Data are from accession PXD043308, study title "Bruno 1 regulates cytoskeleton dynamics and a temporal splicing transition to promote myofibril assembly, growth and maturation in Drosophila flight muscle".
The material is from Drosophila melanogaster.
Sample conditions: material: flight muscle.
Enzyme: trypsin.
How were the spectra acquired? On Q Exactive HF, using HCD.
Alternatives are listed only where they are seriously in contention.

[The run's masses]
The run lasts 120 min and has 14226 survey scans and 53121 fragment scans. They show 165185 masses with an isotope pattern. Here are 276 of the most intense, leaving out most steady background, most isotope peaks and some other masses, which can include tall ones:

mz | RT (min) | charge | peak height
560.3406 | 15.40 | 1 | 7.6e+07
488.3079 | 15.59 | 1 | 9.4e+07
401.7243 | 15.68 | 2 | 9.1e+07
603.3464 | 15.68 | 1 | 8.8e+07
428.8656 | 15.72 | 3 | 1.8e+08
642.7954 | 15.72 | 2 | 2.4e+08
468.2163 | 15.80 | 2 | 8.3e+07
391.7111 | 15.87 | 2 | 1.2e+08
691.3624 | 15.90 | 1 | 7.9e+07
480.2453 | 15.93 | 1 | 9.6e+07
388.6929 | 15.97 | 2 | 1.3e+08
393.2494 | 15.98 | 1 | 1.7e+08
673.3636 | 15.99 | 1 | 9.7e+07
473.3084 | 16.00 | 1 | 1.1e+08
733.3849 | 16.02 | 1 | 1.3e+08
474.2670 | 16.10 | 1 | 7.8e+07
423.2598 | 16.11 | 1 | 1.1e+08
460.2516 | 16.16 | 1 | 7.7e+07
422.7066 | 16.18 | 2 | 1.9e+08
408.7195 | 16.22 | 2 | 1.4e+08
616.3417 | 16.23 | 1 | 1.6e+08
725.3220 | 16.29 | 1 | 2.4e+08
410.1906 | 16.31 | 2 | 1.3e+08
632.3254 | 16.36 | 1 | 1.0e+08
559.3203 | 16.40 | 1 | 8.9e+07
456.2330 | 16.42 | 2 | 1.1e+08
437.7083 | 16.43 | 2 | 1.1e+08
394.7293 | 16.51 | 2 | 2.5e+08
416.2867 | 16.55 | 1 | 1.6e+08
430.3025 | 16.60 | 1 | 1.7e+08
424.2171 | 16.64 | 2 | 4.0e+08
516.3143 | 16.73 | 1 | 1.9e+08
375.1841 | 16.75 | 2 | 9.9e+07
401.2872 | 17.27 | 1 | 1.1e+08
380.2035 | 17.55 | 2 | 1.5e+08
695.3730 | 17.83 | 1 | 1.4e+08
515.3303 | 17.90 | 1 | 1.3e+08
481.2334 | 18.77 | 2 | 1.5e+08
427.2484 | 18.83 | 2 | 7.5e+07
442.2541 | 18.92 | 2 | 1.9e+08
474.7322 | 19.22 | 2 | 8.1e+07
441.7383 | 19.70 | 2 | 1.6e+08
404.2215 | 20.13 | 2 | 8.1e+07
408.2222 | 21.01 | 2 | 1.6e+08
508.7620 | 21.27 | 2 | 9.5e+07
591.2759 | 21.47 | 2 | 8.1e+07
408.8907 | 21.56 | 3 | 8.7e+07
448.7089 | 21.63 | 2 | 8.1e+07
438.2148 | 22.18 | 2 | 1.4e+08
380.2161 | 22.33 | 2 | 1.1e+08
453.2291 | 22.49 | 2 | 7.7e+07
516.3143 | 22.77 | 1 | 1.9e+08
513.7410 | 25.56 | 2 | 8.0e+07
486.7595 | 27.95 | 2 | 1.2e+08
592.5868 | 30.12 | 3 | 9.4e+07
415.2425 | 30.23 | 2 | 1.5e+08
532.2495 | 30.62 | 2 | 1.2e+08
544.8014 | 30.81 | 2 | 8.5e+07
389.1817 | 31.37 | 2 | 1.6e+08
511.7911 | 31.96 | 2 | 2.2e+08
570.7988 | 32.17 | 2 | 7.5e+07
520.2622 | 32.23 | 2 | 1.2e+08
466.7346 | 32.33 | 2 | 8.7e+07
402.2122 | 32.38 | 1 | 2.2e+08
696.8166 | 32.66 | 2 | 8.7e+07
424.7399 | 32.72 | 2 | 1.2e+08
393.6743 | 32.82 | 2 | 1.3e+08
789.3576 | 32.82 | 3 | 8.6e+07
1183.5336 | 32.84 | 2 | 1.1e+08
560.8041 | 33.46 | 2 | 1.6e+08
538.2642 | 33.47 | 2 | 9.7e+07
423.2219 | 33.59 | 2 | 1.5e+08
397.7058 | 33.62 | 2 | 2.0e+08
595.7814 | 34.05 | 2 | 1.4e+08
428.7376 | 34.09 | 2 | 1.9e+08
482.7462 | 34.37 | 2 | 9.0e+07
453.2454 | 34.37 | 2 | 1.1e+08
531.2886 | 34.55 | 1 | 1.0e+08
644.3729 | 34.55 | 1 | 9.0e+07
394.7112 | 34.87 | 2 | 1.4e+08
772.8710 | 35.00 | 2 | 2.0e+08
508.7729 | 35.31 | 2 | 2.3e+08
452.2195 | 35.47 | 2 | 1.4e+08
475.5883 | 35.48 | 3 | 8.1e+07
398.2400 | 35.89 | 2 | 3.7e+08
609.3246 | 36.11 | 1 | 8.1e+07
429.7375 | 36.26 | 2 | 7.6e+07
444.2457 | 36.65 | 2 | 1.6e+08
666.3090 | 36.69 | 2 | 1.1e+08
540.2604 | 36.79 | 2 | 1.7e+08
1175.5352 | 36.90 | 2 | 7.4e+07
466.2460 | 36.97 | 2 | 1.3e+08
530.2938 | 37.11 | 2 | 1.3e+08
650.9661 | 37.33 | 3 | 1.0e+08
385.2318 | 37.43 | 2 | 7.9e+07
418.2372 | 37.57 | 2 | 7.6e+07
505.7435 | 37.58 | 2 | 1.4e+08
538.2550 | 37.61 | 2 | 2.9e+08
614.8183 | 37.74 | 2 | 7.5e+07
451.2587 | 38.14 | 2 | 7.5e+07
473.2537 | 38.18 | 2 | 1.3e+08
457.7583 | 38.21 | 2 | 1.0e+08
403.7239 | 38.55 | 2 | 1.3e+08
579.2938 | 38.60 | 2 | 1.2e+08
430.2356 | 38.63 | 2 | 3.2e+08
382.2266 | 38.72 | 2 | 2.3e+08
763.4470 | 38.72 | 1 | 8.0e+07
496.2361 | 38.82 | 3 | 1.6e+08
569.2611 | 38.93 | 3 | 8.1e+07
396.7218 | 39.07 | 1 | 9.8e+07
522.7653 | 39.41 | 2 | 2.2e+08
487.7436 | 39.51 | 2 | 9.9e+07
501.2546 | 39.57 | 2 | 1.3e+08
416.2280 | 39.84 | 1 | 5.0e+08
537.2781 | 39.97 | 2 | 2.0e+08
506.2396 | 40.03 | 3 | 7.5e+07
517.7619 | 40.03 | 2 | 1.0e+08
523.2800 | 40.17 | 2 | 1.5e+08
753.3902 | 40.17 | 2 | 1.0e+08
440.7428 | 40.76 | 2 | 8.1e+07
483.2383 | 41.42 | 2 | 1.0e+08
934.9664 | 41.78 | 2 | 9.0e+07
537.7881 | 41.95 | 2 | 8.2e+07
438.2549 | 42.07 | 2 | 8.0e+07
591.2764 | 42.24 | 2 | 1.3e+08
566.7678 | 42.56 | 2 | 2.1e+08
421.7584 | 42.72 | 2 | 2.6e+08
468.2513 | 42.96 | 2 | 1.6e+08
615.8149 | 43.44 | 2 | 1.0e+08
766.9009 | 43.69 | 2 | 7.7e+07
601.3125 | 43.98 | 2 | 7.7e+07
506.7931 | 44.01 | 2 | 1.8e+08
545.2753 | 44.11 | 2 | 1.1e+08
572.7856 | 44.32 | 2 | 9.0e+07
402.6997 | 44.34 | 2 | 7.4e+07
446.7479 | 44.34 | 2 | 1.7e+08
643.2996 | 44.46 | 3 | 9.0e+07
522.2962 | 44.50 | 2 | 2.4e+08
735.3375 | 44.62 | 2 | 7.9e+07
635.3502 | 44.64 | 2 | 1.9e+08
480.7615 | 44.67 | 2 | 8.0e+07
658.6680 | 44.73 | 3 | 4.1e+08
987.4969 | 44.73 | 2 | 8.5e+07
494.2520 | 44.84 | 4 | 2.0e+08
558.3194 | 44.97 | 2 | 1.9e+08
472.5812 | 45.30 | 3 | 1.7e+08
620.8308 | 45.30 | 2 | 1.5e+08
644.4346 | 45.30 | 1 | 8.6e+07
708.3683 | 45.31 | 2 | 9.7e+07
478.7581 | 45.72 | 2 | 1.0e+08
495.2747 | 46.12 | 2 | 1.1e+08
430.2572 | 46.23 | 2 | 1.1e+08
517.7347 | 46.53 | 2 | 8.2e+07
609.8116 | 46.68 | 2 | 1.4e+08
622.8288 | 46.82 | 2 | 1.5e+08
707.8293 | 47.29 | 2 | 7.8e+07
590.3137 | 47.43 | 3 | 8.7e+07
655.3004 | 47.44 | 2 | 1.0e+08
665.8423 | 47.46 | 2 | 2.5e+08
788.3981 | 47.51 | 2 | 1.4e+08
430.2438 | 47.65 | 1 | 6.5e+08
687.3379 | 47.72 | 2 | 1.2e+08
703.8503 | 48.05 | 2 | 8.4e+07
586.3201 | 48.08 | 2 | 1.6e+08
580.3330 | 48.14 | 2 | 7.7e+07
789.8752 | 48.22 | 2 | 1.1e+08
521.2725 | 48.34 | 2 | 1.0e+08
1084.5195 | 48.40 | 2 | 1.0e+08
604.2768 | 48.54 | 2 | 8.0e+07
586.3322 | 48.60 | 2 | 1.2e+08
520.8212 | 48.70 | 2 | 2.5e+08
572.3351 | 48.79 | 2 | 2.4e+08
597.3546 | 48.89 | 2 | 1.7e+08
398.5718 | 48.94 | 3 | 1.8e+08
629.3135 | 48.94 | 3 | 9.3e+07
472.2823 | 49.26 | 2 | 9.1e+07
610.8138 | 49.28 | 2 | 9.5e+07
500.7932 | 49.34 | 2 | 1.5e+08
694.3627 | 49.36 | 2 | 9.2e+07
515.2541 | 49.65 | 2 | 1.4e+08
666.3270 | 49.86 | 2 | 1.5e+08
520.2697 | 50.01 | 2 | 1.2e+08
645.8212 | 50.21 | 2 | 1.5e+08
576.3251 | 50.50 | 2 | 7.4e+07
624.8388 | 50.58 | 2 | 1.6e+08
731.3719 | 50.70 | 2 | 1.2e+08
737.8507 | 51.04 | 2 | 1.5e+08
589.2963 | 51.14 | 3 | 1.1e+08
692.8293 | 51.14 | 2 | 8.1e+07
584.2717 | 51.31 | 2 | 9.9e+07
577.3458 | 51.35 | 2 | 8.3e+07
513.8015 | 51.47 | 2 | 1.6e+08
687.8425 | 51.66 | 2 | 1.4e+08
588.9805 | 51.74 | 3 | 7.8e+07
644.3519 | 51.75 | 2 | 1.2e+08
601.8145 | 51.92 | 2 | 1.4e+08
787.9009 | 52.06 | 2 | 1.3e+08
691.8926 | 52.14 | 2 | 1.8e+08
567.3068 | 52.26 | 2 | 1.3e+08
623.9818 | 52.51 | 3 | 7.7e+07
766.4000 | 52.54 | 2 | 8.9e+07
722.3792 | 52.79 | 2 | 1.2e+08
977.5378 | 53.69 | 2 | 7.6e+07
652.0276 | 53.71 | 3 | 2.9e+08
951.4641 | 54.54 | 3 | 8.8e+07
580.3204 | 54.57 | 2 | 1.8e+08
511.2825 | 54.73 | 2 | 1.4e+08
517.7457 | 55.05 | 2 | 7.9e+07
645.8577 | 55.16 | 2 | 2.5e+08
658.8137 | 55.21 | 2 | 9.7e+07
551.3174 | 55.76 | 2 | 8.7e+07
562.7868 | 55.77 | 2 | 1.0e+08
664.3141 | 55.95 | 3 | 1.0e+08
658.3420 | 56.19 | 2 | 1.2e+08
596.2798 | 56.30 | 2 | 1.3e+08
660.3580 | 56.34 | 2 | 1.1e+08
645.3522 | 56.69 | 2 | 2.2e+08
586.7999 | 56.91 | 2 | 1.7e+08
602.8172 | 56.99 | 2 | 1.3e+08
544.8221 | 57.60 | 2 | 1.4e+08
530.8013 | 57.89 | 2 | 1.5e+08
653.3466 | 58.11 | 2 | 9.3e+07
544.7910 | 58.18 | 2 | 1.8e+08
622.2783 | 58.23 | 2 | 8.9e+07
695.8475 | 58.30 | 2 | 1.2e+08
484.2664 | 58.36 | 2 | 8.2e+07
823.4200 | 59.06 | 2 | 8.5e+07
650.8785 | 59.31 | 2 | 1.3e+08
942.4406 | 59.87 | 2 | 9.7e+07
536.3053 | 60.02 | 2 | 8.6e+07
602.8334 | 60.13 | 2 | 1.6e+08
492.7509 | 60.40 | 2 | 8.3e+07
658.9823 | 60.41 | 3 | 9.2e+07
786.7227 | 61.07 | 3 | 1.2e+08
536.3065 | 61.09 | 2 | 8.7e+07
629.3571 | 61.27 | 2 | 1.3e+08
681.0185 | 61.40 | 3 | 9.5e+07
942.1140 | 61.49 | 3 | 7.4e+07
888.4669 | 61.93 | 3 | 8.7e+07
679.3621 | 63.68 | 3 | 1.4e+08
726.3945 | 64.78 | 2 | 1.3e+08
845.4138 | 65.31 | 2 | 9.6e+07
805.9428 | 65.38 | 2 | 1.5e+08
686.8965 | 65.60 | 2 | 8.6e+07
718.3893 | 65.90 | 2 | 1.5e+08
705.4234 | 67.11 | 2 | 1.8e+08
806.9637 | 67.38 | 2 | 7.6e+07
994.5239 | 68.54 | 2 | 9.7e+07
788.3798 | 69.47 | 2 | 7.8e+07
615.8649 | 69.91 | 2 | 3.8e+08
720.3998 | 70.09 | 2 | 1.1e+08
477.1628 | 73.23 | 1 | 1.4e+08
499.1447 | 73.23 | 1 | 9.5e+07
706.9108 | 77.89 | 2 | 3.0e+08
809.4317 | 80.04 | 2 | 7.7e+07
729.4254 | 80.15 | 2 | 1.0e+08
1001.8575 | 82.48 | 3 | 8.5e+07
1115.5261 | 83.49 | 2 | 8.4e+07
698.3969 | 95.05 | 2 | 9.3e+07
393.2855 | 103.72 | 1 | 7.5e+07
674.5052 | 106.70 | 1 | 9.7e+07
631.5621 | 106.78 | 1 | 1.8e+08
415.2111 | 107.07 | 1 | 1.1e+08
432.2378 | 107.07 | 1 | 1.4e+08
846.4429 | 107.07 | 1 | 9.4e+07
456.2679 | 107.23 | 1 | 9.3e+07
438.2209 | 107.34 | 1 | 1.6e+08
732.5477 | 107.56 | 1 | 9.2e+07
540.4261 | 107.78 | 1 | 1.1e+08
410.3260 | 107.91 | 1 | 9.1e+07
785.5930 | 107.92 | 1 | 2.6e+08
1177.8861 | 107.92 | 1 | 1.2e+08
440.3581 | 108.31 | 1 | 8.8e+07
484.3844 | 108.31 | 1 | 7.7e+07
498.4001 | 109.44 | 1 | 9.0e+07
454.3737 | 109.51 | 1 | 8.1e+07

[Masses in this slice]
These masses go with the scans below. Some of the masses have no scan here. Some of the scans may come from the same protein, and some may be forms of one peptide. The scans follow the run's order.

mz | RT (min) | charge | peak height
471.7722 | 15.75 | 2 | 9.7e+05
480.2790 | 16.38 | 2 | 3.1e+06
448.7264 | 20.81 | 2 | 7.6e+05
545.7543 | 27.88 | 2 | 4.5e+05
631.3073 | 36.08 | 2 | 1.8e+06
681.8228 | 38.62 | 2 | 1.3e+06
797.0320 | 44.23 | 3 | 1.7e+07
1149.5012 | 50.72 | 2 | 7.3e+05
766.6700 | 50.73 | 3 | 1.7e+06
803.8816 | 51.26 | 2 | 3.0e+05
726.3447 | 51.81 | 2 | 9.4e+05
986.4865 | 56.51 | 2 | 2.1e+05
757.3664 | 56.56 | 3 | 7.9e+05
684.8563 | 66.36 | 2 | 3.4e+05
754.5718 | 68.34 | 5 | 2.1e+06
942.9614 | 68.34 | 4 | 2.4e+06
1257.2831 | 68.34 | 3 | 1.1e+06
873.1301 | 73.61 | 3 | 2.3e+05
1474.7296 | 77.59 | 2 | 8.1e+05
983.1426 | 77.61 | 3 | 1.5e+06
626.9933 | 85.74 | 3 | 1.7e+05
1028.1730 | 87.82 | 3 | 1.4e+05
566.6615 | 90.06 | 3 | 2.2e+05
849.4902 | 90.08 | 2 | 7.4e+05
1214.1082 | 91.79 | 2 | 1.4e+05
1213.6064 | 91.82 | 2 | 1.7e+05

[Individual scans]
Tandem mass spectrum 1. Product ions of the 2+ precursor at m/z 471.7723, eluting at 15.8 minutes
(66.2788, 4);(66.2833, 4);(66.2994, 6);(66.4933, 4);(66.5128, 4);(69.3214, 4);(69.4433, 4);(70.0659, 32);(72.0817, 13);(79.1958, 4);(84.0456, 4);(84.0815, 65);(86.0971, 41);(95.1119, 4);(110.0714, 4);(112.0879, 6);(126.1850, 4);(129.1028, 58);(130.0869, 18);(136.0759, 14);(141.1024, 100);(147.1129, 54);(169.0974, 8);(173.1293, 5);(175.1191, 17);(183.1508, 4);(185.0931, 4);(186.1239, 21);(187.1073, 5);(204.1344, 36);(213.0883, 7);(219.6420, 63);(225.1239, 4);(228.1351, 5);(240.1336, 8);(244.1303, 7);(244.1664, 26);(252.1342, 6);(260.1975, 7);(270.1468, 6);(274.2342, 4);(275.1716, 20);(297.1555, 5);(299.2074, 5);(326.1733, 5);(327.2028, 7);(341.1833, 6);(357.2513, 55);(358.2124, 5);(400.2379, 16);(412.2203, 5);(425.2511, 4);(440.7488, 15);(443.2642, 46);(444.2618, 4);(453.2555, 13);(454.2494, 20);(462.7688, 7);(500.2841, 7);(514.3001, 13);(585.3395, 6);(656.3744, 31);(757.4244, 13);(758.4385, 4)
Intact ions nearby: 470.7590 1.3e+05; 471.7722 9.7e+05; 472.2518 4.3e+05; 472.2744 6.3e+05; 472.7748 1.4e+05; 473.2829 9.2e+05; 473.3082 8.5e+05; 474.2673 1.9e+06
Proposed sequence: not identified

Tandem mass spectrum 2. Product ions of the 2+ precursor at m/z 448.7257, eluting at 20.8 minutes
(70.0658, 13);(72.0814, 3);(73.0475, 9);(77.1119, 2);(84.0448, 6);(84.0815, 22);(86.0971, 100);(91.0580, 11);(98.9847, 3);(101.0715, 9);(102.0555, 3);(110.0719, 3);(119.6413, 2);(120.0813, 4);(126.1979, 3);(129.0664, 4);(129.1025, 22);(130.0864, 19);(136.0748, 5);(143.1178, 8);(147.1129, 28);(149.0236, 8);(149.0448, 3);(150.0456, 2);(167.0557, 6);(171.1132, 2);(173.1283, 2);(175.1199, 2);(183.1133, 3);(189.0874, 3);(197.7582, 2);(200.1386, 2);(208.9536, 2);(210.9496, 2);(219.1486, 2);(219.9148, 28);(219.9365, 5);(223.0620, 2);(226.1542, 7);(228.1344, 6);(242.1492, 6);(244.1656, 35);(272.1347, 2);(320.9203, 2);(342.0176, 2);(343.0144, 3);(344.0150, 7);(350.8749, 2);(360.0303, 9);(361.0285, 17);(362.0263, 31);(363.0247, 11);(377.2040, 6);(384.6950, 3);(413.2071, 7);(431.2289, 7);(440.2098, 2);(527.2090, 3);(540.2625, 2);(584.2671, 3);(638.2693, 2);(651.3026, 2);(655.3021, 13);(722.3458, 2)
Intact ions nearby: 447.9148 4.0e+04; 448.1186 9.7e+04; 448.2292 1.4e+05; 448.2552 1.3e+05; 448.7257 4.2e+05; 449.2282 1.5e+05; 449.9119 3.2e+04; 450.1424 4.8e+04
Proposed sequence: not identified

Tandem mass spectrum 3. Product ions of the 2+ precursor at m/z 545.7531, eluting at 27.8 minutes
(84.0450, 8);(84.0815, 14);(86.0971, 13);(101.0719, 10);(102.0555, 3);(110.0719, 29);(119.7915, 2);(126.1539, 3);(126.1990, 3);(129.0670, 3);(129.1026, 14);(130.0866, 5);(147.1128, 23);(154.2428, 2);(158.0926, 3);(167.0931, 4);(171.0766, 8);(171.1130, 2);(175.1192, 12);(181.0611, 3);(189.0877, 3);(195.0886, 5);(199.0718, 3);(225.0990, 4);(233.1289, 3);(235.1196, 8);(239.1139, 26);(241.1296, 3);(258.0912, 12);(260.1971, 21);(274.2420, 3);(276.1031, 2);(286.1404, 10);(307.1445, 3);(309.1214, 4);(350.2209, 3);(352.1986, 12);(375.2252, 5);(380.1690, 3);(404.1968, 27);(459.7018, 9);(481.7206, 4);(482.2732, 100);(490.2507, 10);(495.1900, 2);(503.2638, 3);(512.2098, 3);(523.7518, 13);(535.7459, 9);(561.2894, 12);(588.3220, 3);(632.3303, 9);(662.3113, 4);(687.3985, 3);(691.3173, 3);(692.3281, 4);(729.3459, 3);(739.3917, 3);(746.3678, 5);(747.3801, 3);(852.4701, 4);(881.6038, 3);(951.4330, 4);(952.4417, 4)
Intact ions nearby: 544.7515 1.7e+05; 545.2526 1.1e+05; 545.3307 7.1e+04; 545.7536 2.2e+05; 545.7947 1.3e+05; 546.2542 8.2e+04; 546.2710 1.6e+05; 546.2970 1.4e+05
Proposed sequence: ESQNAADDLK (99%)
Peak identities: 84.05 immonium E-H2O | 84.08 immonium K-NH3 | 86.10 immonium L/I | 101.07 immonium Q | 102.06 a1 | 129.10 y1-H2O | 130.09 y1-NH3 | 147.11 y1 | 189.09 a2 | 199.07 b2-H2O | 260.20 y2 | 375.23 y3 | 490.25 y4 | 512.21 b5-H2O | 561.29 y5 | 632.33 y6 | 729.35 y7-NH3 | 746.37 y7
Probable co-eluting peptide: THIVHVPC[+57.0215]K, 2+, precursor 545.80. Ions: 239.11 b2 | 307.14 y2 | 352.20 b3 | 404.20 y3 | 503.26 y4 | 588.32 b5 | 687.40 b6 | 739.39 y6

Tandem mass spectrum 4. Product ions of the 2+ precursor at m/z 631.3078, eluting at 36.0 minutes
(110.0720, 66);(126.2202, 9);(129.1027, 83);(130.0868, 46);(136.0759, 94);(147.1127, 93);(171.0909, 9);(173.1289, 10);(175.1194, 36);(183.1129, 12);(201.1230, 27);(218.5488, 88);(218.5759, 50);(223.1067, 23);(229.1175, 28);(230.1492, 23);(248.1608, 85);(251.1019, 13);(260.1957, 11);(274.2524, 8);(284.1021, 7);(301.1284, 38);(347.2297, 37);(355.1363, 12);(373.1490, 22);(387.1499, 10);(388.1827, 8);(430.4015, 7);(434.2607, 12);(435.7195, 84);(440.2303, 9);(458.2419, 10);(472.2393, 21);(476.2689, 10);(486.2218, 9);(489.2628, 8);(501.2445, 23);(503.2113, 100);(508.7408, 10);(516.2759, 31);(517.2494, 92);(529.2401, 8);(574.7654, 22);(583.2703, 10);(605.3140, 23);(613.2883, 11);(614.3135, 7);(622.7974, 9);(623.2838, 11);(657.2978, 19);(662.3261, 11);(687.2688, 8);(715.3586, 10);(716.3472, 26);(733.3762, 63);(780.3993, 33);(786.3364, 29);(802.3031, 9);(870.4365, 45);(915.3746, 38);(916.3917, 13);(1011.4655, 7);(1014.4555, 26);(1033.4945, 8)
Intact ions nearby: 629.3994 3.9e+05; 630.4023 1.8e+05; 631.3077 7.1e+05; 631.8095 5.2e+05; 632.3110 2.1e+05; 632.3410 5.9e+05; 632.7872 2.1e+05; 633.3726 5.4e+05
Proposed sequence: LDYHQEEVTK (99%)
Peak identities: 110.07 immonium H | 129.10 y1-H2O | 130.09 y1-NH3 | 136.08 immonium Y | 147.11 y1 | 201.12 a2 | 229.12 b2 | 230.15 y2-H2O | 248.16 y2 | 301.13 internal YH | 347.23 y3 | 387.15 internal QEE | 435.72 y7++ | 476.27 y4 | 486.22 internal QEEV | 501.24 a4 | 508.74 y8-NH3++ | 517.25 y8++ | 529.24 b4 | 574.77 y9++ | 605.31 y5 | 622.80 precursor-NH3++ | 657.30 b5 | 715.36 y6-H2O | 716.35 y6-NH3 | 733.38 y6 | 786.34 b6 | 870.44 y7 | 915.37 b7 | 1014.46 b8 | 1033.49 y8

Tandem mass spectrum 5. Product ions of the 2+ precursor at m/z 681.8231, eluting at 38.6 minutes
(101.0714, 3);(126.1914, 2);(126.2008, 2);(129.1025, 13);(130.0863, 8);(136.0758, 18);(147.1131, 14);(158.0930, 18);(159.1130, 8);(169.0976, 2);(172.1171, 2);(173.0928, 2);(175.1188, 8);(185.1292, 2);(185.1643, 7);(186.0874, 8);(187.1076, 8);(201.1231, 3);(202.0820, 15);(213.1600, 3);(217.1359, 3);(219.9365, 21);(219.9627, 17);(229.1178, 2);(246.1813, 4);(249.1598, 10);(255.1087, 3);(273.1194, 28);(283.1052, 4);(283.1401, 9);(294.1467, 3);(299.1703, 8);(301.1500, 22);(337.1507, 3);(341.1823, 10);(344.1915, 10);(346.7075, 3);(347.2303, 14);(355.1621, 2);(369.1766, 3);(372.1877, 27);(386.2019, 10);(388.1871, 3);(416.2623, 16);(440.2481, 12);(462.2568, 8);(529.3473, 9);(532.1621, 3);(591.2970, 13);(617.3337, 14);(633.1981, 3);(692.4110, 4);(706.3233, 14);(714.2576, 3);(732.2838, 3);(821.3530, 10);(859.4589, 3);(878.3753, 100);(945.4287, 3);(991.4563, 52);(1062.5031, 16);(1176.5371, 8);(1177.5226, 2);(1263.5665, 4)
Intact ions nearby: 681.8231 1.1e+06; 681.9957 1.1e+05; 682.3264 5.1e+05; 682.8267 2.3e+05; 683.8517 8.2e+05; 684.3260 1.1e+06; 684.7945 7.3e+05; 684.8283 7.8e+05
Proposed sequence: VSNALGDDEDTVK (99%)
Peak identities: 129.10 y1-H2O | 130.09 y1-NH3 | 147.11 y1 | 158.09 internal NA-CO | 159.11 a2 | 169.10 b2-H2O | 185.13 internal AL | 186.09 internal NA | 187.11 b2 | 201.12 internal TV | 202.08 internal SN | 246.18 y2 | 255.11 internal SNA-H2O | 273.12 internal SNA | 283.14 b3-H2O | 299.17 internal NAL | 301.15 b3 | 344.19 a4 | 347.23 y3 | 355.16 b4-NH3 | 372.19 b4 | 386.20 internal SNAL | 462.26 y4 | 591.30 y5 | 706.32 y6 | 821.35 y7 | 878.38 y8 | 991.46 y9 | 1062.50 y10 | 1176.54 y11 | 1263.57 y12

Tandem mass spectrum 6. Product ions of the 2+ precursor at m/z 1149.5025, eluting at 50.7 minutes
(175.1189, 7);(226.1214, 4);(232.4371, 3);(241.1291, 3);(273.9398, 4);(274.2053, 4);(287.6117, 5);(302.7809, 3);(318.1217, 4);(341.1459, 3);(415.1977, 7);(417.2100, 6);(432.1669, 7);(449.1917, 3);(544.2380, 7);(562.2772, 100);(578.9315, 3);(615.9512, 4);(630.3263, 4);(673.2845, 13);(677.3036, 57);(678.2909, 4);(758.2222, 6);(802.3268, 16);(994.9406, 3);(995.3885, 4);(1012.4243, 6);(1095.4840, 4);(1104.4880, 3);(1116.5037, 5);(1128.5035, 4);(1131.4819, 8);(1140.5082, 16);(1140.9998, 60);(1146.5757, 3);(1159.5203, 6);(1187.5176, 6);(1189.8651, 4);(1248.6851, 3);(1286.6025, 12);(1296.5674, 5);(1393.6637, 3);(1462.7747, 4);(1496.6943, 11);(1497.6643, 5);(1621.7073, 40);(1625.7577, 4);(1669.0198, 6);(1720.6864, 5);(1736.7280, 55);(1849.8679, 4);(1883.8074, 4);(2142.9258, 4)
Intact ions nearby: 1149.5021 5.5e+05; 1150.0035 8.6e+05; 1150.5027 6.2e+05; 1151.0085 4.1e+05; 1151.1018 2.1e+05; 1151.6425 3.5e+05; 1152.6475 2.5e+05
Proposed sequence: REEEEESLNAVGYDDIGGC[+57.0215]R (99%)
Peak identities: 175.12 y1 | 318.12 y2-NH3 | 415.20 b3 | 432.17 y4-NH3 | 449.19 y4 | 544.24 b4 | 562.28 y5 | 673.28 b5 | 677.30 y6 | 802.33 b6 | 995.39 y9-NH3 | 1012.42 y9 | 1140.51 precursor-H2O++ | 1141.00 precursor-NH3++ | 1159.52 a10 | 1187.52 b10 | 1286.60 b11 | 1296.57 y12 | 1496.69 y14 | 1621.71 b14 | 1736.73 b15 | 1883.81 y17

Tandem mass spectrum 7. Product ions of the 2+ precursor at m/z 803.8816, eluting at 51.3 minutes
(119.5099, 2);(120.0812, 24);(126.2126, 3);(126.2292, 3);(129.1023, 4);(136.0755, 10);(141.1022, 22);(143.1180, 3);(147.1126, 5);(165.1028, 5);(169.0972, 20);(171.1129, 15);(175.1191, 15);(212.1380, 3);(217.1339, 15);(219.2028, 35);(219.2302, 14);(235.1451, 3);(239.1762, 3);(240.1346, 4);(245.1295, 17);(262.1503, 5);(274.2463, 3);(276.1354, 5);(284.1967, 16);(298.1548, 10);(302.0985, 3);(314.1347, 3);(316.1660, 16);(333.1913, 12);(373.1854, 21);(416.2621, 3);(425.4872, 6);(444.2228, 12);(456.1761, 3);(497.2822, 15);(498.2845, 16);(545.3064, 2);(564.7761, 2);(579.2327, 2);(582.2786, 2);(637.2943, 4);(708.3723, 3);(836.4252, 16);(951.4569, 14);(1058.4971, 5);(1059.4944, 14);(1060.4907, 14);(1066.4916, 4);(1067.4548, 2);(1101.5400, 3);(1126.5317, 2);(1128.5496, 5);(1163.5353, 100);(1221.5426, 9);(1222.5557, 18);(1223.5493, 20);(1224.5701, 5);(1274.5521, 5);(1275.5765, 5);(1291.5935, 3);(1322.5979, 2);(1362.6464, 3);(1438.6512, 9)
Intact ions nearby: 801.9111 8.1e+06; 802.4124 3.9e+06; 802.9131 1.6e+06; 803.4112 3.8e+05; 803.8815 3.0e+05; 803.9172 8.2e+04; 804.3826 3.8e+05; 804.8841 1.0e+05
Proposed sequence: APFQPDDQYEQLR (99%)
Peak identities: 120.08 immonium F | 136.08 immonium Y | 141.10 a2 | 169.10 b2 | 175.12 y1 | 217.13 internal PF-CO | 245.13 internal PF | 276.14 internal FQ | 298.15 b3-H2O | 316.17 b3 | 373.19 internal PFQ | 416.26 y3 | 444.22 b4 | 456.18 internal QPDD | 545.31 y4 | 582.28 y9++ | 637.29 y10-H2O++ | 708.37 y5 | 836.43 y6 | 951.46 y7 | 1066.49 y8 | 1163.54 y9 | 1274.55 y10-NH3 | 1291.59 y10 | 1438.65 y11

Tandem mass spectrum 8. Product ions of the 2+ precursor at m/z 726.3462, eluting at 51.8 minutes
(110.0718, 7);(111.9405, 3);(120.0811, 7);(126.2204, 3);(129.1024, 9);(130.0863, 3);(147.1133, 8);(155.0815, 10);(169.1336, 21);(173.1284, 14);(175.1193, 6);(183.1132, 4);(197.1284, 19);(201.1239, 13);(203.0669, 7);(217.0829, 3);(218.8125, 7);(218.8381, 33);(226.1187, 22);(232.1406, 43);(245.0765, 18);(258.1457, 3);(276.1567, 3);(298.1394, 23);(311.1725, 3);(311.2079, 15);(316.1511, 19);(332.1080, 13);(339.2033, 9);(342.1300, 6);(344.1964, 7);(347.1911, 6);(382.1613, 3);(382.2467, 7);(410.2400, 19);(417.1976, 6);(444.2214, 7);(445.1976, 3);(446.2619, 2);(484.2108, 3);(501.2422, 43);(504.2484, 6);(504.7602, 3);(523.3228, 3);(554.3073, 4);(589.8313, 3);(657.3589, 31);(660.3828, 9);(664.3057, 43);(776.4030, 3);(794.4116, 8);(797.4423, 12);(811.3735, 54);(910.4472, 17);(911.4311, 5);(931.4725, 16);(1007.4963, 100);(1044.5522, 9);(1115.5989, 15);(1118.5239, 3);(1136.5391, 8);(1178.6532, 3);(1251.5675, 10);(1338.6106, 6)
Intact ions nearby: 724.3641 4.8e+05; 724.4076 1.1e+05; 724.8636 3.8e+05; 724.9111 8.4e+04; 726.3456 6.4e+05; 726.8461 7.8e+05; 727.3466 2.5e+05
Proposed sequence: LSDEPVFYGPDGR (99%)
Peak identities: 120.08 immonium F | 155.08 internal GP | 169.13 internal PV-CO | 173.13 a2 | 175.12 y1 | 183.11 b2-H2O | 197.13 internal PV | 201.12 b2 | 203.07 internal SD | 217.08 internal DE-CO | 232.14 y2 | 245.08 internal DE | 298.14 b3-H2O | 316.15 b3 | 332.11 internal SDE | 342.13 internal DEP | 344.20 internal PVF | 417.20 a4 | 444.22 y4 | 445.20 b4 | 484.21 y5-NH3 | 501.24 y5 | 504.25 y9++ | 664.31 y6 | 811.37 y7 | 910.45 y8 | 1007.50 y9 | 1118.52 y10-H2O | 1136.54 y10 | 1251.57 y11 | 1338.61 y12

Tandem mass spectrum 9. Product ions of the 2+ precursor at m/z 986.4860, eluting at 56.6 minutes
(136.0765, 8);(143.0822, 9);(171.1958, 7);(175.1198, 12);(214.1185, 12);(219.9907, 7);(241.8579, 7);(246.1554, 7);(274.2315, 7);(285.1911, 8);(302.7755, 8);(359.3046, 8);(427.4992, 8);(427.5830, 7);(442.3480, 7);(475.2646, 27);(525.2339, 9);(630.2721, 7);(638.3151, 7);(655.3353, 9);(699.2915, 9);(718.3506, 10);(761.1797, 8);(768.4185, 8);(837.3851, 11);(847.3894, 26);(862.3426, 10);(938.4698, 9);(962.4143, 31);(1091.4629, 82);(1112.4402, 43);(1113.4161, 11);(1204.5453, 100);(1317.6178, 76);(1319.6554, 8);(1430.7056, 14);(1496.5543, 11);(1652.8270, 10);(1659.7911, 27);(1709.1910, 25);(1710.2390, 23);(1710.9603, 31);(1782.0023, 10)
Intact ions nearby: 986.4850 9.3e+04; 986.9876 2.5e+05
Proposed sequence: AAAVDNLLIEDEQDTQAR (99%)
Peak identities: 143.08 b2 | 175.12 y1 | 214.12 b3 | 246.16 y2 | 475.26 y4 | 525.23 b6-NH3 | 638.32 b7-NH3 | 655.34 b7 | 718.35 y6 | 768.42 b8 | 847.39 y7 | 962.41 y8 | 1091.46 y9 | 1204.55 y10 | 1317.62 y11 | 1430.71 y12 | 1659.79 y14

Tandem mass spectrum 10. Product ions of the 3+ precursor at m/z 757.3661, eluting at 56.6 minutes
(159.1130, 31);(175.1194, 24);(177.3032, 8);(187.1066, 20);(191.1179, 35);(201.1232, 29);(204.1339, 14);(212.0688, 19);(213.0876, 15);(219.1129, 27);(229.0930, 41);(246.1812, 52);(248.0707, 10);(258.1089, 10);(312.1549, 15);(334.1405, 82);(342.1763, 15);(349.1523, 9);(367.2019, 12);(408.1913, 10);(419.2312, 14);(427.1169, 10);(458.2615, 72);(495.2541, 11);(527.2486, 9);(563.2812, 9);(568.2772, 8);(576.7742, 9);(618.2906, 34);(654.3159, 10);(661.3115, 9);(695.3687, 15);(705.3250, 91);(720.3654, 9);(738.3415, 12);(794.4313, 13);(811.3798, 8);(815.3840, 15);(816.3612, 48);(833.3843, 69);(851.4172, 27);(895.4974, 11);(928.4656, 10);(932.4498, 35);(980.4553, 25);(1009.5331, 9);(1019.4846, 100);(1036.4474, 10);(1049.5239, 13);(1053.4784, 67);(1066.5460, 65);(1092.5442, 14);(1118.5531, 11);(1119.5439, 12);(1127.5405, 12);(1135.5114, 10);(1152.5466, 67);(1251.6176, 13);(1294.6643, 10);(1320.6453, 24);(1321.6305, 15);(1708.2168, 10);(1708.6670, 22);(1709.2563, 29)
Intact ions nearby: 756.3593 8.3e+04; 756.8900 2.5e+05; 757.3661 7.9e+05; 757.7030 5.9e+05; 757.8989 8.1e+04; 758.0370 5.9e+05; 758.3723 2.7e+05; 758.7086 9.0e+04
Proposed sequence: NNLC[+57.0215]VHLSDVVSVQSC[+57.0215]PDVK (99%)
Peak identities: 159.11 internal VS-CO | 187.11 internal VS | 201.12 internal LS | 212.07 b2-NH3 | 213.09 internal PD | 229.09 b2 | 246.18 y2 | 248.07 internal SC[+57.0215] | 312.15 internal PDV | 342.18 b3 | 408.19 y7-H2O++ | 458.26 y4 | 527.25 b9++ | 576.77 b10++ | 618.29 y5 | 661.31 b12-NH3++ | 705.33 y6 | 738.34 b6 | 816.36 y7-NH3 | 833.38 y7 | 851.42 b7 | 932.45 y8 | 1019.48 y9 | 1036.45 b9-NH3 | 1053.48 b9 | 1118.55 y10 | 1135.51 b10-NH3 | 1152.55 b10 | 1251.62 b11 | 1320.65 b12-H2O | 1321.63 b12-NH3

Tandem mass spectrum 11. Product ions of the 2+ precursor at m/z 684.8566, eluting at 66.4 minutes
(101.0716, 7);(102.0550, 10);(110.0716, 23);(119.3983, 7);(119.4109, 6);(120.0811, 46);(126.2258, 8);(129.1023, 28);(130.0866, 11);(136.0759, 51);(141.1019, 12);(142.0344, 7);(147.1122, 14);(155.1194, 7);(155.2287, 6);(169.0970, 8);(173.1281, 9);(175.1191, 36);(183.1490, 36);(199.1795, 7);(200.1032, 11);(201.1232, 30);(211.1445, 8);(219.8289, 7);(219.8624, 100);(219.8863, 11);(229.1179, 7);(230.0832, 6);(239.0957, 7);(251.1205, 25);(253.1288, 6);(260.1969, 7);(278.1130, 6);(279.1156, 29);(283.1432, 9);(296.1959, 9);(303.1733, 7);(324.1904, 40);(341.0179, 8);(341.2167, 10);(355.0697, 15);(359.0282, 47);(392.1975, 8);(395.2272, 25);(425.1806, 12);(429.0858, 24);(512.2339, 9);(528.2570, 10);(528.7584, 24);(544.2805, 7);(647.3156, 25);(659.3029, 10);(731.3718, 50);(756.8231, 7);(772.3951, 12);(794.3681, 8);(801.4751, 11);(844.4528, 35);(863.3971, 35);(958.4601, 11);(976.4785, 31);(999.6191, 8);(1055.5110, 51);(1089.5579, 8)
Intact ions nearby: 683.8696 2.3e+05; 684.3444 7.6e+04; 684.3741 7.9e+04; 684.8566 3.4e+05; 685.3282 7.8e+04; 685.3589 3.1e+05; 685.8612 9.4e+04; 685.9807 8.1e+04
Proposed sequence: LSIPADIDYFSK (99%)
Peak identities: 120.08 immonium F | 129.10 y1-H2O | 130.09 y1-NH3 | 136.08 immonium Y | 147.11 y1 | 173.13 a2 | 201.12 b2 | 296.20 b3-H2O | 512.23 internal PADID | 528.26 y9++ | 544.28 y4 | 659.30 y5 | 772.40 y6 | 958.46 y8 | 1055.51 y9

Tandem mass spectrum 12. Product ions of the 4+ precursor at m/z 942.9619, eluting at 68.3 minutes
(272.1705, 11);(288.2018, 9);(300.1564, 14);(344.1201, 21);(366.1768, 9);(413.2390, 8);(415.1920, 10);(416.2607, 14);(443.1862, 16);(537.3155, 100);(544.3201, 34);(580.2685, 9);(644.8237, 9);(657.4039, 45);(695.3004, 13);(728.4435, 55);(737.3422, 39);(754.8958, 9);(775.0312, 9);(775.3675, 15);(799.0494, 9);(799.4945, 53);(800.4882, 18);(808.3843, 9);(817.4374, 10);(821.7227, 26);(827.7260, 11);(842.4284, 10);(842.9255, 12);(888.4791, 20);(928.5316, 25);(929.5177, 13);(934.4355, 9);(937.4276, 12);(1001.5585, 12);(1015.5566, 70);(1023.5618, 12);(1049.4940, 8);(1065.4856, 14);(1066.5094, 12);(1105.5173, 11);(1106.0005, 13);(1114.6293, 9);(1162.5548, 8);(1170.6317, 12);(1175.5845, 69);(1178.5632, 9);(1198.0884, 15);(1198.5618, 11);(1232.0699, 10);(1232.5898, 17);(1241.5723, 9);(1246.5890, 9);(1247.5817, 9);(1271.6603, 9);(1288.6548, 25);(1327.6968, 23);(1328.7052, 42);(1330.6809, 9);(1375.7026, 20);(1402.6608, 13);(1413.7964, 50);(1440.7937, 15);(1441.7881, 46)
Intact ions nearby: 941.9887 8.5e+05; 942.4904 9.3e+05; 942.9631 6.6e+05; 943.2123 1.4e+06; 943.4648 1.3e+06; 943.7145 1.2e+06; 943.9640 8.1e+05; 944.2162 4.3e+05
Proposed sequence: LHDDVDLEQIAAESHGHVGADLASLC[+57.0215]SEAALQQIR (99%)
Peak identities: 288.20 y2 | 300.16 internal ADL | 366.18 b3 | 416.26 y3 | 544.32 y4 | 580.27 b5 | 657.40 y5 | 695.30 b6 | 728.44 y6 | 737.34 b21+++ | 775.03 b22+++ | 775.37 b22+++ isotope | 808.38 b7 | 827.73 b24+++ | 928.53 y8 | 934.44 b17++ | 937.43 b8 | 1015.56 y9 | 1065.49 b9 | 1105.52 b21++ | 1175.58 y10 | 1178.56 b10 | 1232.07 b24-H2O++ | 1232.59 b11-NH3 | 1288.65 y11 | 1375.70 y12
Probable co-eluting peptide: DNNVLGTFDLTGVPPAPR, 2+, precursor 941.99. Ions: 272.17 y2 | 344.12 b3 | 443.19 b4 | 537.32 y5 | 1327.70 y13 | 1440.79 y14

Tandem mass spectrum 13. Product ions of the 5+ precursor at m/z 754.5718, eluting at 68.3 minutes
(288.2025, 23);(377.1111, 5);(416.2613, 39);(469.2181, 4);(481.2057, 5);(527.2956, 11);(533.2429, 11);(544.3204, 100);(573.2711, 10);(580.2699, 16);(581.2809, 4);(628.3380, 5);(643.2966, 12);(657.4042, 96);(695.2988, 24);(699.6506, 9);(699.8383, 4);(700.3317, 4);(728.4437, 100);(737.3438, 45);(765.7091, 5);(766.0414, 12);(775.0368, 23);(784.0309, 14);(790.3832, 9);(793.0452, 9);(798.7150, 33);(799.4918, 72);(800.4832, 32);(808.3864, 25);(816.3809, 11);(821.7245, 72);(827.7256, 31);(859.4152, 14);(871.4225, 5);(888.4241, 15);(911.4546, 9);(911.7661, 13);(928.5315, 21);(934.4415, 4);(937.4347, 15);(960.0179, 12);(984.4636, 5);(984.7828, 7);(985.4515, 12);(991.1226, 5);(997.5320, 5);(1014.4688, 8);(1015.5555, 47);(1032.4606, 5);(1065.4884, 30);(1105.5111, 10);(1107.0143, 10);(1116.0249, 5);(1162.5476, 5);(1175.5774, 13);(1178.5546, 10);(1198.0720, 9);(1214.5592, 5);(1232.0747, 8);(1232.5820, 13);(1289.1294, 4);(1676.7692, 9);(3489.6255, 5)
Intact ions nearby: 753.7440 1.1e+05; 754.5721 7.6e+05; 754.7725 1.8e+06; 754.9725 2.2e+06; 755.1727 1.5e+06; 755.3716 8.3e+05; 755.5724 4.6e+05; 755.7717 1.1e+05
The same neutral mass as scan 12, in a different charge state and at about the same time. Shared peaks include that scan's y2, y3, y4, y5, y6, y8, y9 and y10.
Proposed sequence: LHDDVDLEQIAAESHGHVGADLASLC[+57.0215]SEAALQQIR (99%)
Peak identities: 288.20 y2 | 377.11 internal C[+57.0215]SE | 416.26 y3 | 469.22 b8++ | 481.21 b4 | 527.30 y4-NH3 | 533.24 b9++ | 544.32 y4 | 580.27 b5 | 581.28 b10-NH3++ | 657.40 y5 | 695.30 b6 | 728.44 y6 | 737.34 b21+++ | 775.04 b22+++ | 790.38 b7-H2O | 798.72 b23+++ | 799.49 y7 | 808.39 b7 | 827.73 b24+++ | 928.53 y8 | 934.44 b17++ | 937.43 b8 | 997.53 y9-H2O | 1014.47 b29+++ | 1015.56 y9 | 1065.49 b9 | 1105.51 b21++ | 1175.58 y10 | 1178.55 b10 | 1232.07 b24-H2O++ | 1232.58 b11-NH3 | 1289.13 b25-NH3++

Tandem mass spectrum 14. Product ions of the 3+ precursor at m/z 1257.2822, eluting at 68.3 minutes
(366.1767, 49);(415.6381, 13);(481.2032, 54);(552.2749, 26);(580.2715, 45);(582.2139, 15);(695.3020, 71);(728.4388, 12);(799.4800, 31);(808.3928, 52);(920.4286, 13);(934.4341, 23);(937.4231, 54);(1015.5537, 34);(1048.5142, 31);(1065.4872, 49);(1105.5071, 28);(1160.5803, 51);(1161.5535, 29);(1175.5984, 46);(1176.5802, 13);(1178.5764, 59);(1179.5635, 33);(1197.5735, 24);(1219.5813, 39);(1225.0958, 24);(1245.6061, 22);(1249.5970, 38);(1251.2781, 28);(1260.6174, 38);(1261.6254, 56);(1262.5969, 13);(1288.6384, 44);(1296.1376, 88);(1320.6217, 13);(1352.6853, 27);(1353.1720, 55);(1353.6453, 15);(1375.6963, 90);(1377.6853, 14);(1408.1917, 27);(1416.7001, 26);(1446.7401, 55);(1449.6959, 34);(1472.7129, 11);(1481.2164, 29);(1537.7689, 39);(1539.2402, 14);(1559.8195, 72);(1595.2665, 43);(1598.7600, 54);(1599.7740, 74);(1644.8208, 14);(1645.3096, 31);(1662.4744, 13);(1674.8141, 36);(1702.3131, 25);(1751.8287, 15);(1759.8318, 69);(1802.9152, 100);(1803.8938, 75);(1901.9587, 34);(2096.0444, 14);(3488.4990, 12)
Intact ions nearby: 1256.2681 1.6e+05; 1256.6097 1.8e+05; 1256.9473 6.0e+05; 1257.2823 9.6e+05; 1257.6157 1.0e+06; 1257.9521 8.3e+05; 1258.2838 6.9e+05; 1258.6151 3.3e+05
Proposed sequence: LHDDVDLEQIAAESHGHVGADLASLC[+57.0215]SEAALQQIR selected as M+1 (99%)
Peak identities: 366.18 b3 | 481.20 b4 | 552.27 a5 | 580.27 b5 | 695.30 b6 | 728.44 y6 | 799.48 y7 | 808.39 b7 | 934.43 b17++ | 937.42 b8 | 1015.55 y9 | 1048.51 y20++ | 1065.49 b9 | 1105.51 b21++ | 1160.58 y22++ | 1161.55 b10-NH3 | 1175.60 y10 | 1178.58 b10 | 1197.57 b23++ | 1225.10 y23++ | 1249.60 b11 | 1251.28 precursor-NH3+++ | 1260.62 y24++ | 1288.64 b25-H2O++ | 1296.14 y25++ | 1320.62 b12 | 1352.69 y26++ | 1375.70 y12 | 1408.19 y27-NH3++ | 1416.70 y27++ | 1446.74 y13 | 1449.70 b13 | 1472.71 y28-NH3++ | 1481.22 y28++ | 1537.77 y29++ | 1559.82 y14 | 1595.27 y30++ | 1644.82 y31++ | 1645.31 y31++ isotope | 1702.31 y32++ | 1759.83 y33++ | 1802.92 y17 | 1901.96 y18 | 2096.04 y20

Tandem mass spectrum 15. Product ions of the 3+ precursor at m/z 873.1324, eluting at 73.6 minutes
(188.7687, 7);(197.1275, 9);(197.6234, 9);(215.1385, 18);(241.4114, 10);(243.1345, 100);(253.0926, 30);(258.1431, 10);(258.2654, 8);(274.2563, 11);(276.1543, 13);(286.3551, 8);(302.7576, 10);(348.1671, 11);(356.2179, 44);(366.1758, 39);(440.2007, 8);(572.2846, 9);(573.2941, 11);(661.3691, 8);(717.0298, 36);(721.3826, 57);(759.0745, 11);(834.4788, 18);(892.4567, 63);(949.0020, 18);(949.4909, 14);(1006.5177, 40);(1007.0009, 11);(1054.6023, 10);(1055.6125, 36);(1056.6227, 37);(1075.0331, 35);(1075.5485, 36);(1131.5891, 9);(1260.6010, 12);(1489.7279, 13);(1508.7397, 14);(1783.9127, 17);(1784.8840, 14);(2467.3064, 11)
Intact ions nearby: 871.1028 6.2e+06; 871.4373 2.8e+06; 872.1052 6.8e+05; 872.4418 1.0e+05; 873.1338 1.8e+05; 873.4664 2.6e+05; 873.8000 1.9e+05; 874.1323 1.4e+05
Proposed sequence: IEIIHDIPVVDIDQLVRDEEEK (90%)
Peak identities: 197.13 internal PV | 215.14 a2 | 243.13 b2 | 253.09 internal HD | 258.14 y2-H2O | 276.15 y2 | 356.22 b3 | 366.18 internal IHD | 573.29 y9++ | 721.38 b6 | 834.48 b7 | 892.46 y15++ | 949.00 y16++ | 1006.52 y17++ | 1075.03 y18++ | 1131.59 y19++ | 1260.60 y10 | 1783.91 y15

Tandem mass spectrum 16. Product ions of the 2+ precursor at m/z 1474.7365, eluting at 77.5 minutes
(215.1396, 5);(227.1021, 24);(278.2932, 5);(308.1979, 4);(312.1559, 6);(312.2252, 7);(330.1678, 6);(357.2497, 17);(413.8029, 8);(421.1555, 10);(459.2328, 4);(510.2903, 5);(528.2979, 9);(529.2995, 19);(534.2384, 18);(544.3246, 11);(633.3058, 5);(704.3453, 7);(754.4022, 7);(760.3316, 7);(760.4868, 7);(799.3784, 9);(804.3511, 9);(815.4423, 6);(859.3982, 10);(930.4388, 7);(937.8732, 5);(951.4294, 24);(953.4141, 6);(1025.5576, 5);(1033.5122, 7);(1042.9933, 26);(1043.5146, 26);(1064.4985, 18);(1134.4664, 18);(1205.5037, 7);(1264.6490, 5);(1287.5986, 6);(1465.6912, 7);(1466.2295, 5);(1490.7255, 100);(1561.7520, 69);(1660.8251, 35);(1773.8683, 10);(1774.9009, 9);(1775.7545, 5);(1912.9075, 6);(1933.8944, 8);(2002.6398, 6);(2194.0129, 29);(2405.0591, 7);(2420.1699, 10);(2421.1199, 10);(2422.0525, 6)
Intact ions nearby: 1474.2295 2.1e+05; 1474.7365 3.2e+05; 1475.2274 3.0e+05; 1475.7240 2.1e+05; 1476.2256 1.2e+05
Proposed sequence: VVLTDPEPYC[+57.0215]IVAPETVIFC[+57.0215]DGDPIK selected as M+1 (90%)
Peak identities: 215.14 internal LT | 227.10 internal PE | 312.16 internal LTD-H2O | 312.23 b3 | 330.17 internal LTD | 357.25 y3 | 421.16 internal PYC[+57.0215] | 510.29 b5-H2O | 528.30 b5 | 529.30 y5 | 534.24 internal PYC[+57.0215]I | 633.31 internal PYC[+57.0215]IV | 704.35 internal PYC[+57.0215]IVA | 754.40 b7 | 760.33 internal PEPYC[+57.0215]I | 804.35 y7 | 951.43 y8 | 1064.50 y9 | 1264.65 y11 | 1465.69 precursor-NH3++ | 1490.73 y13 | 1561.75 y14 | 1660.83 y15 | 2194.01 y19 | 2420.17 y21

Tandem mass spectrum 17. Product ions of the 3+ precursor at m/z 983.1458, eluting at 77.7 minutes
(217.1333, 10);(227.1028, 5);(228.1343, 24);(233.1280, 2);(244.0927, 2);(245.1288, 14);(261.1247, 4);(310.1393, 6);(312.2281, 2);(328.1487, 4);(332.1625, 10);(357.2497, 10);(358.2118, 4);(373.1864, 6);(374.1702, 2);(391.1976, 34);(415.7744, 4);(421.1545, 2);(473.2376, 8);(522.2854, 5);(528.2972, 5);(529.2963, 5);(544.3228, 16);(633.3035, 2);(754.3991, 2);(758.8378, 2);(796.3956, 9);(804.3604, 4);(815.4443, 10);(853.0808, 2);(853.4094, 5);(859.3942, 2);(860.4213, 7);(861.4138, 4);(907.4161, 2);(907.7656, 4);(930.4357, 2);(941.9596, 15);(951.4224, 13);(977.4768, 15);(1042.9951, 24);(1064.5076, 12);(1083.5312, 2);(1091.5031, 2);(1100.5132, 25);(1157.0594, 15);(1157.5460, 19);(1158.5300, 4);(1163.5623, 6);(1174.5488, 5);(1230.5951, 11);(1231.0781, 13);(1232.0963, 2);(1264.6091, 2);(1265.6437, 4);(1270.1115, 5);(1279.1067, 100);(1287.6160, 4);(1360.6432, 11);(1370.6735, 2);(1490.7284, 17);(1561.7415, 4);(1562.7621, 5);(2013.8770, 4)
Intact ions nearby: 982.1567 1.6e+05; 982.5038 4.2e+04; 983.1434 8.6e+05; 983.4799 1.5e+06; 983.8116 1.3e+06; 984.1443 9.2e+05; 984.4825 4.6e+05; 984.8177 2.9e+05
Proposed sequence: VVLTDPEPYC[+57.0215]IVAPETVIFC[+57.0215]DGDPIK (90%) / NLYPFIDMAYQGFATGDIDRDAQAVR (5%)
Peak identities (first sequence): 312.23 b3 | 357.25 y3 | 528.30 b5 | 529.30 y5 | 754.40 b7 | 804.36 y7 | 951.42 y8 | 977.48 precursor-NH3+++ | 1064.51 y9 | 1163.56 y10 | 1174.55 b10 | 1264.61 y11 | 1287.62 b11 | 1490.73 y13 | 1561.74 y14

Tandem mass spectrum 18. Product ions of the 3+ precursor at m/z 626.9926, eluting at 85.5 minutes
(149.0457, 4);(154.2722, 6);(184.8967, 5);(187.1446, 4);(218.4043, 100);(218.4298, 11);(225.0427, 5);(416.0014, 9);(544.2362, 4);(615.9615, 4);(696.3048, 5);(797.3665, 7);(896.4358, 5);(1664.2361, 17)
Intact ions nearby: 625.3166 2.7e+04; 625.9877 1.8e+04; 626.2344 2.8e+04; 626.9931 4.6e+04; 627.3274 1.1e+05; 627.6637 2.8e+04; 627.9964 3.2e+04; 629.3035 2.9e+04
Proposed sequence: IDAEVLASLAVTMENFR (60%)
Peak identities: 696.30 y5 | 797.37 y6 | 896.44 y7

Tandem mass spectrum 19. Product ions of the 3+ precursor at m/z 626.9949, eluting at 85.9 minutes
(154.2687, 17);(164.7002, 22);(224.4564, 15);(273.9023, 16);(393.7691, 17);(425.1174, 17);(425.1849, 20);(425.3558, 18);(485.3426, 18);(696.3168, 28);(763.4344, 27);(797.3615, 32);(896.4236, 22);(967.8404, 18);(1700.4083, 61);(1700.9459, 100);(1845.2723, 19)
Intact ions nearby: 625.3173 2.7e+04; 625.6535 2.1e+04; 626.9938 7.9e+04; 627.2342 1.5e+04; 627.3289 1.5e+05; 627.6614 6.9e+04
Proposed sequence: IDAEVLASLAVTMENFR (60%)
Peak identities: 696.32 y5 | 797.36 y6 | 896.42 y7

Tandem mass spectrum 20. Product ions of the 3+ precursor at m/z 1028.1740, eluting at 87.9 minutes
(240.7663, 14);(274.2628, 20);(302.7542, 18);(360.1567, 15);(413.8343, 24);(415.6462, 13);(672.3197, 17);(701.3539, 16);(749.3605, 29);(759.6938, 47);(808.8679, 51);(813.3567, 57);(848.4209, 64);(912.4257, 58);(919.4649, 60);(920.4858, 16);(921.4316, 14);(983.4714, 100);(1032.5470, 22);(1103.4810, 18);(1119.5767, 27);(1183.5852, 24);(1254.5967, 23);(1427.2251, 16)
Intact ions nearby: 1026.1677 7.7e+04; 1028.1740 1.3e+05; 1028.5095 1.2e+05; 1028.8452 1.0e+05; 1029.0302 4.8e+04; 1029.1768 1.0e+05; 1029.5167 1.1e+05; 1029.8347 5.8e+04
Proposed sequence: MDLIDLEDDKIDAEVLASLAVTM[+15.9949]ENFR (90%)
Peak identities: 360.16 b3 | 701.35 b6 | 749.36 y6-CH4SO | 808.87 b14++ | 813.36 y6 | 848.42 y7-CH4SO | 912.43 y7 | 919.46 y8-CH4SO | 983.47 y8 | 1032.55 y9-CH4SO | 1119.58 y10-CH4SO | 1183.59 y10 | 1254.60 y11

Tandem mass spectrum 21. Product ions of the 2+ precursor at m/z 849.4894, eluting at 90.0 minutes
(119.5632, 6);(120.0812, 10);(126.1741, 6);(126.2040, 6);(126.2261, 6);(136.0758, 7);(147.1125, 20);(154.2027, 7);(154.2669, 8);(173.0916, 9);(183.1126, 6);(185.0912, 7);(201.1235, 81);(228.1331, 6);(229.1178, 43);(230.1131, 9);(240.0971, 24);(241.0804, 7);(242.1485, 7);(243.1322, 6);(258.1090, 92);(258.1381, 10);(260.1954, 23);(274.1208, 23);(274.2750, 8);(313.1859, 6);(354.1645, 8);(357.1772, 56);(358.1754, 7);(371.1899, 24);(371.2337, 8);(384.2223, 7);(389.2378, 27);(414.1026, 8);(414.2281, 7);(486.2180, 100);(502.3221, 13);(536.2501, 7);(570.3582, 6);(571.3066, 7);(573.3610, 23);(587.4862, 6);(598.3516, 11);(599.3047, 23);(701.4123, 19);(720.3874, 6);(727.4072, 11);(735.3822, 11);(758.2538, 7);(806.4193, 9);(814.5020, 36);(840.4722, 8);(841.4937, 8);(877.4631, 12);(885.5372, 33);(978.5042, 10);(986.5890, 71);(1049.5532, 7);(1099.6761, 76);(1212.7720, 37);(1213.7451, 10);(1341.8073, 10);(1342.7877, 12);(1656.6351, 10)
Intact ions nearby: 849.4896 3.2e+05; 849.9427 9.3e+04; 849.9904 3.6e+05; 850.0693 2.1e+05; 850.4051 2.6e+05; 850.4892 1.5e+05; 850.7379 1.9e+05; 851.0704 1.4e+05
Proposed sequence: DIQEIITALQAIELK (99%)
Peak identities: 147.11 y1 | 173.09 internal TA | 201.12 a2 | 229.12 b2 | 230.11 internal QE-CO | 240.10 internal QE-H2O | 242.15 internal IQ | 243.13 internal EI | 258.11 internal QE | 260.20 y2 | 313.19 internal ALQ | 357.18 b3 | 371.19 internal IQE | 371.23 y3-H2O | 384.22 internal ALQA | 389.24 y3 | 486.22 b4 | 502.32 y4 | 571.31 a5 | 573.36 y5 | 599.30 b5 | 701.41 y6 | 814.50 y7 | 840.47 precursor-H2O++ | 885.54 y8 | 986.59 y9 | 1099.68 y10 | 1212.77 y11 | 1341.81 y12
Probable co-eluting peptide: LC[+57.0215]YVALDFEQEMATAAASTSLEK, 3+, precursor 850.07. Ions: 274.12 b2 | 536.25 b4 | 735.38 y7 | 806.42 y8 | 877.46 y9 | 978.50 y10

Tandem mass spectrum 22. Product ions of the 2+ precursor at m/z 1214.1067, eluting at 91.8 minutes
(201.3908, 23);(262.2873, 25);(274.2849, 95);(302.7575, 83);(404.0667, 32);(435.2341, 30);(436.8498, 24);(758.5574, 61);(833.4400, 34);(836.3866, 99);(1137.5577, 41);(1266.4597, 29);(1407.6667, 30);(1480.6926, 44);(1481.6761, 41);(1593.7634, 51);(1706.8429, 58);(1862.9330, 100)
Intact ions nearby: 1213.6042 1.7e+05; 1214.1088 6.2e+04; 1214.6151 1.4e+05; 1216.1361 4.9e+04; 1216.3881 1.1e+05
Proposed sequence: TEGYIGVLIDDLTSLGTNEPYR selected as M+1 (90%)
Peak identities: 435.23 y3 | 833.44 b8 | 836.39 y7 | 1137.56 y10 | 1480.69 y13 | 1593.76 y14 | 1706.84 y15 | 1862.93 b18

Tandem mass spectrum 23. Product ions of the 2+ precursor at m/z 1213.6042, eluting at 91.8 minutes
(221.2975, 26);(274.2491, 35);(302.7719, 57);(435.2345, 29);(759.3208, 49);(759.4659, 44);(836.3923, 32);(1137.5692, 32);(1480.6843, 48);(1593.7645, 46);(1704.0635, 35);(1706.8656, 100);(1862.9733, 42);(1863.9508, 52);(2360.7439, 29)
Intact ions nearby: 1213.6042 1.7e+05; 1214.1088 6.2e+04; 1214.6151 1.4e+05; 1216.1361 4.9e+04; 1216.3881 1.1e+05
Proposed sequence: TEGYIGVLIDDLTSLGTNEPYR (90%)
Peak identities: 435.23 y3 | 836.39 y7 | 1137.57 y10 | 1480.68 y13 | 1593.76 y14 | 1706.87 y15 | 1862.97 b18

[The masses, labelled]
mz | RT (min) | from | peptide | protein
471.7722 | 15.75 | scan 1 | unlabelled | -
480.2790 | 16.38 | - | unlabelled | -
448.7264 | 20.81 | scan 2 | unlabelled | -
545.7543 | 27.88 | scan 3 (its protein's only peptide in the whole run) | ESQNAADDLK | Reticulon-like protein (C0PDE0) (rests on one peptide)
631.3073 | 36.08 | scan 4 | LDYHQEEVTK | Paip1
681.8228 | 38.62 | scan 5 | VSNALGDDEDTVK | Paip1
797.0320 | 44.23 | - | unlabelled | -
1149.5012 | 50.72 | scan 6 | REEEEESLNAVGYDDIGGC[+57.0215]R | TER94
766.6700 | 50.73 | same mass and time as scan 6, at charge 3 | REEEEESLNAVGYDDIGGC[+57.0215]R | TER94
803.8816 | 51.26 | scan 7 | APFQPDDQYEQLR | Paip1
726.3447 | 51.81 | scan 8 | LSDEPVFYGPDGR | Paip1
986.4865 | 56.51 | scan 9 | AAAVDNLLIEDEQDTQAR | GH24245p (Q9W245)
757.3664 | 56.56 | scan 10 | NNLC[+57.0215]VHLSDVVSVQSC[+57.0215]PDVK | TER94
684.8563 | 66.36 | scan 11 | LSIPADIDYFSK | GH24245p (Q9W245)
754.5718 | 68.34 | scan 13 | LHDDVDLEQIAAESHGHVGADLASLC[+57.0215]SEAALQQIR | TER94
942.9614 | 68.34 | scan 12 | LHDDVDLEQIAAESHGHVGADLASLC[+57.0215]SEAALQQIR | TER94
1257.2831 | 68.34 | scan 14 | LHDDVDLEQIAAESHGHVGADLASLC[+57.0215]SEAALQQIR selected as M+1 | TER94
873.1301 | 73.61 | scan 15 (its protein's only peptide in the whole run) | IEIIHDIPVVDIDQLVRDEEEK | Uncharacterized protein, isoform G (M9NE59) (rests on one peptide)
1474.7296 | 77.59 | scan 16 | VVLTDPEPYC[+57.0215]IVAPETVIFC[+57.0215]DGDPIK selected as M+1 | TER94
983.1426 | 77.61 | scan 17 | VVLTDPEPYC[+57.0215]IVAPETVIFC[+57.0215]DGDPIK | TER94
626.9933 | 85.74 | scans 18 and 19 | IDAEVLASLAVTMENFR (uncertain) | TER94, if the peptide is right
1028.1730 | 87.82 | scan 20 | MDLIDLEDDKIDAEVLASLAVTM[+15.9949]ENFR | TER94
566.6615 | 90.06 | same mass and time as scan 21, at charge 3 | DIQEIITALQAIELK | Paip1
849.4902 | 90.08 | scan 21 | DIQEIITALQAIELK | Paip1
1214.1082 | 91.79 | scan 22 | TEGYIGVLIDDLTSLGTNEPYR selected as M+1 | GH24245p (Q9W245)
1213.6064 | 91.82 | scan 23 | TEGYIGVLIDDLTSLGTNEPYR | GH24245p (Q9W245)

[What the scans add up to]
- Scans 4, 5, 7, 8 and 21: 5 peptides of SD01637p (Paip1, Q7K581). These scans cover residues 5-17, 355-364, 440-454, 477-489 and 494-506 of its 559 residues.
- Scans 6, 10, 12, 13, 14, 16, 17 and 20: 5 peptides of Transitional endoplasmic reticulum ATPase TER94 (TER94, Q7KN62). These scans cover residues 87-106, 162-207, 387-421 and 424-450 of its 801 residues. Scans 18 and 19 may belong here too.
- Scans 9, 11, 22 and 23: 3 peptides of GH24245p (Dmel\CG4610, Q9W245). These scans cover residues 146-163, 437-458 and 601-612 of its 661 residues.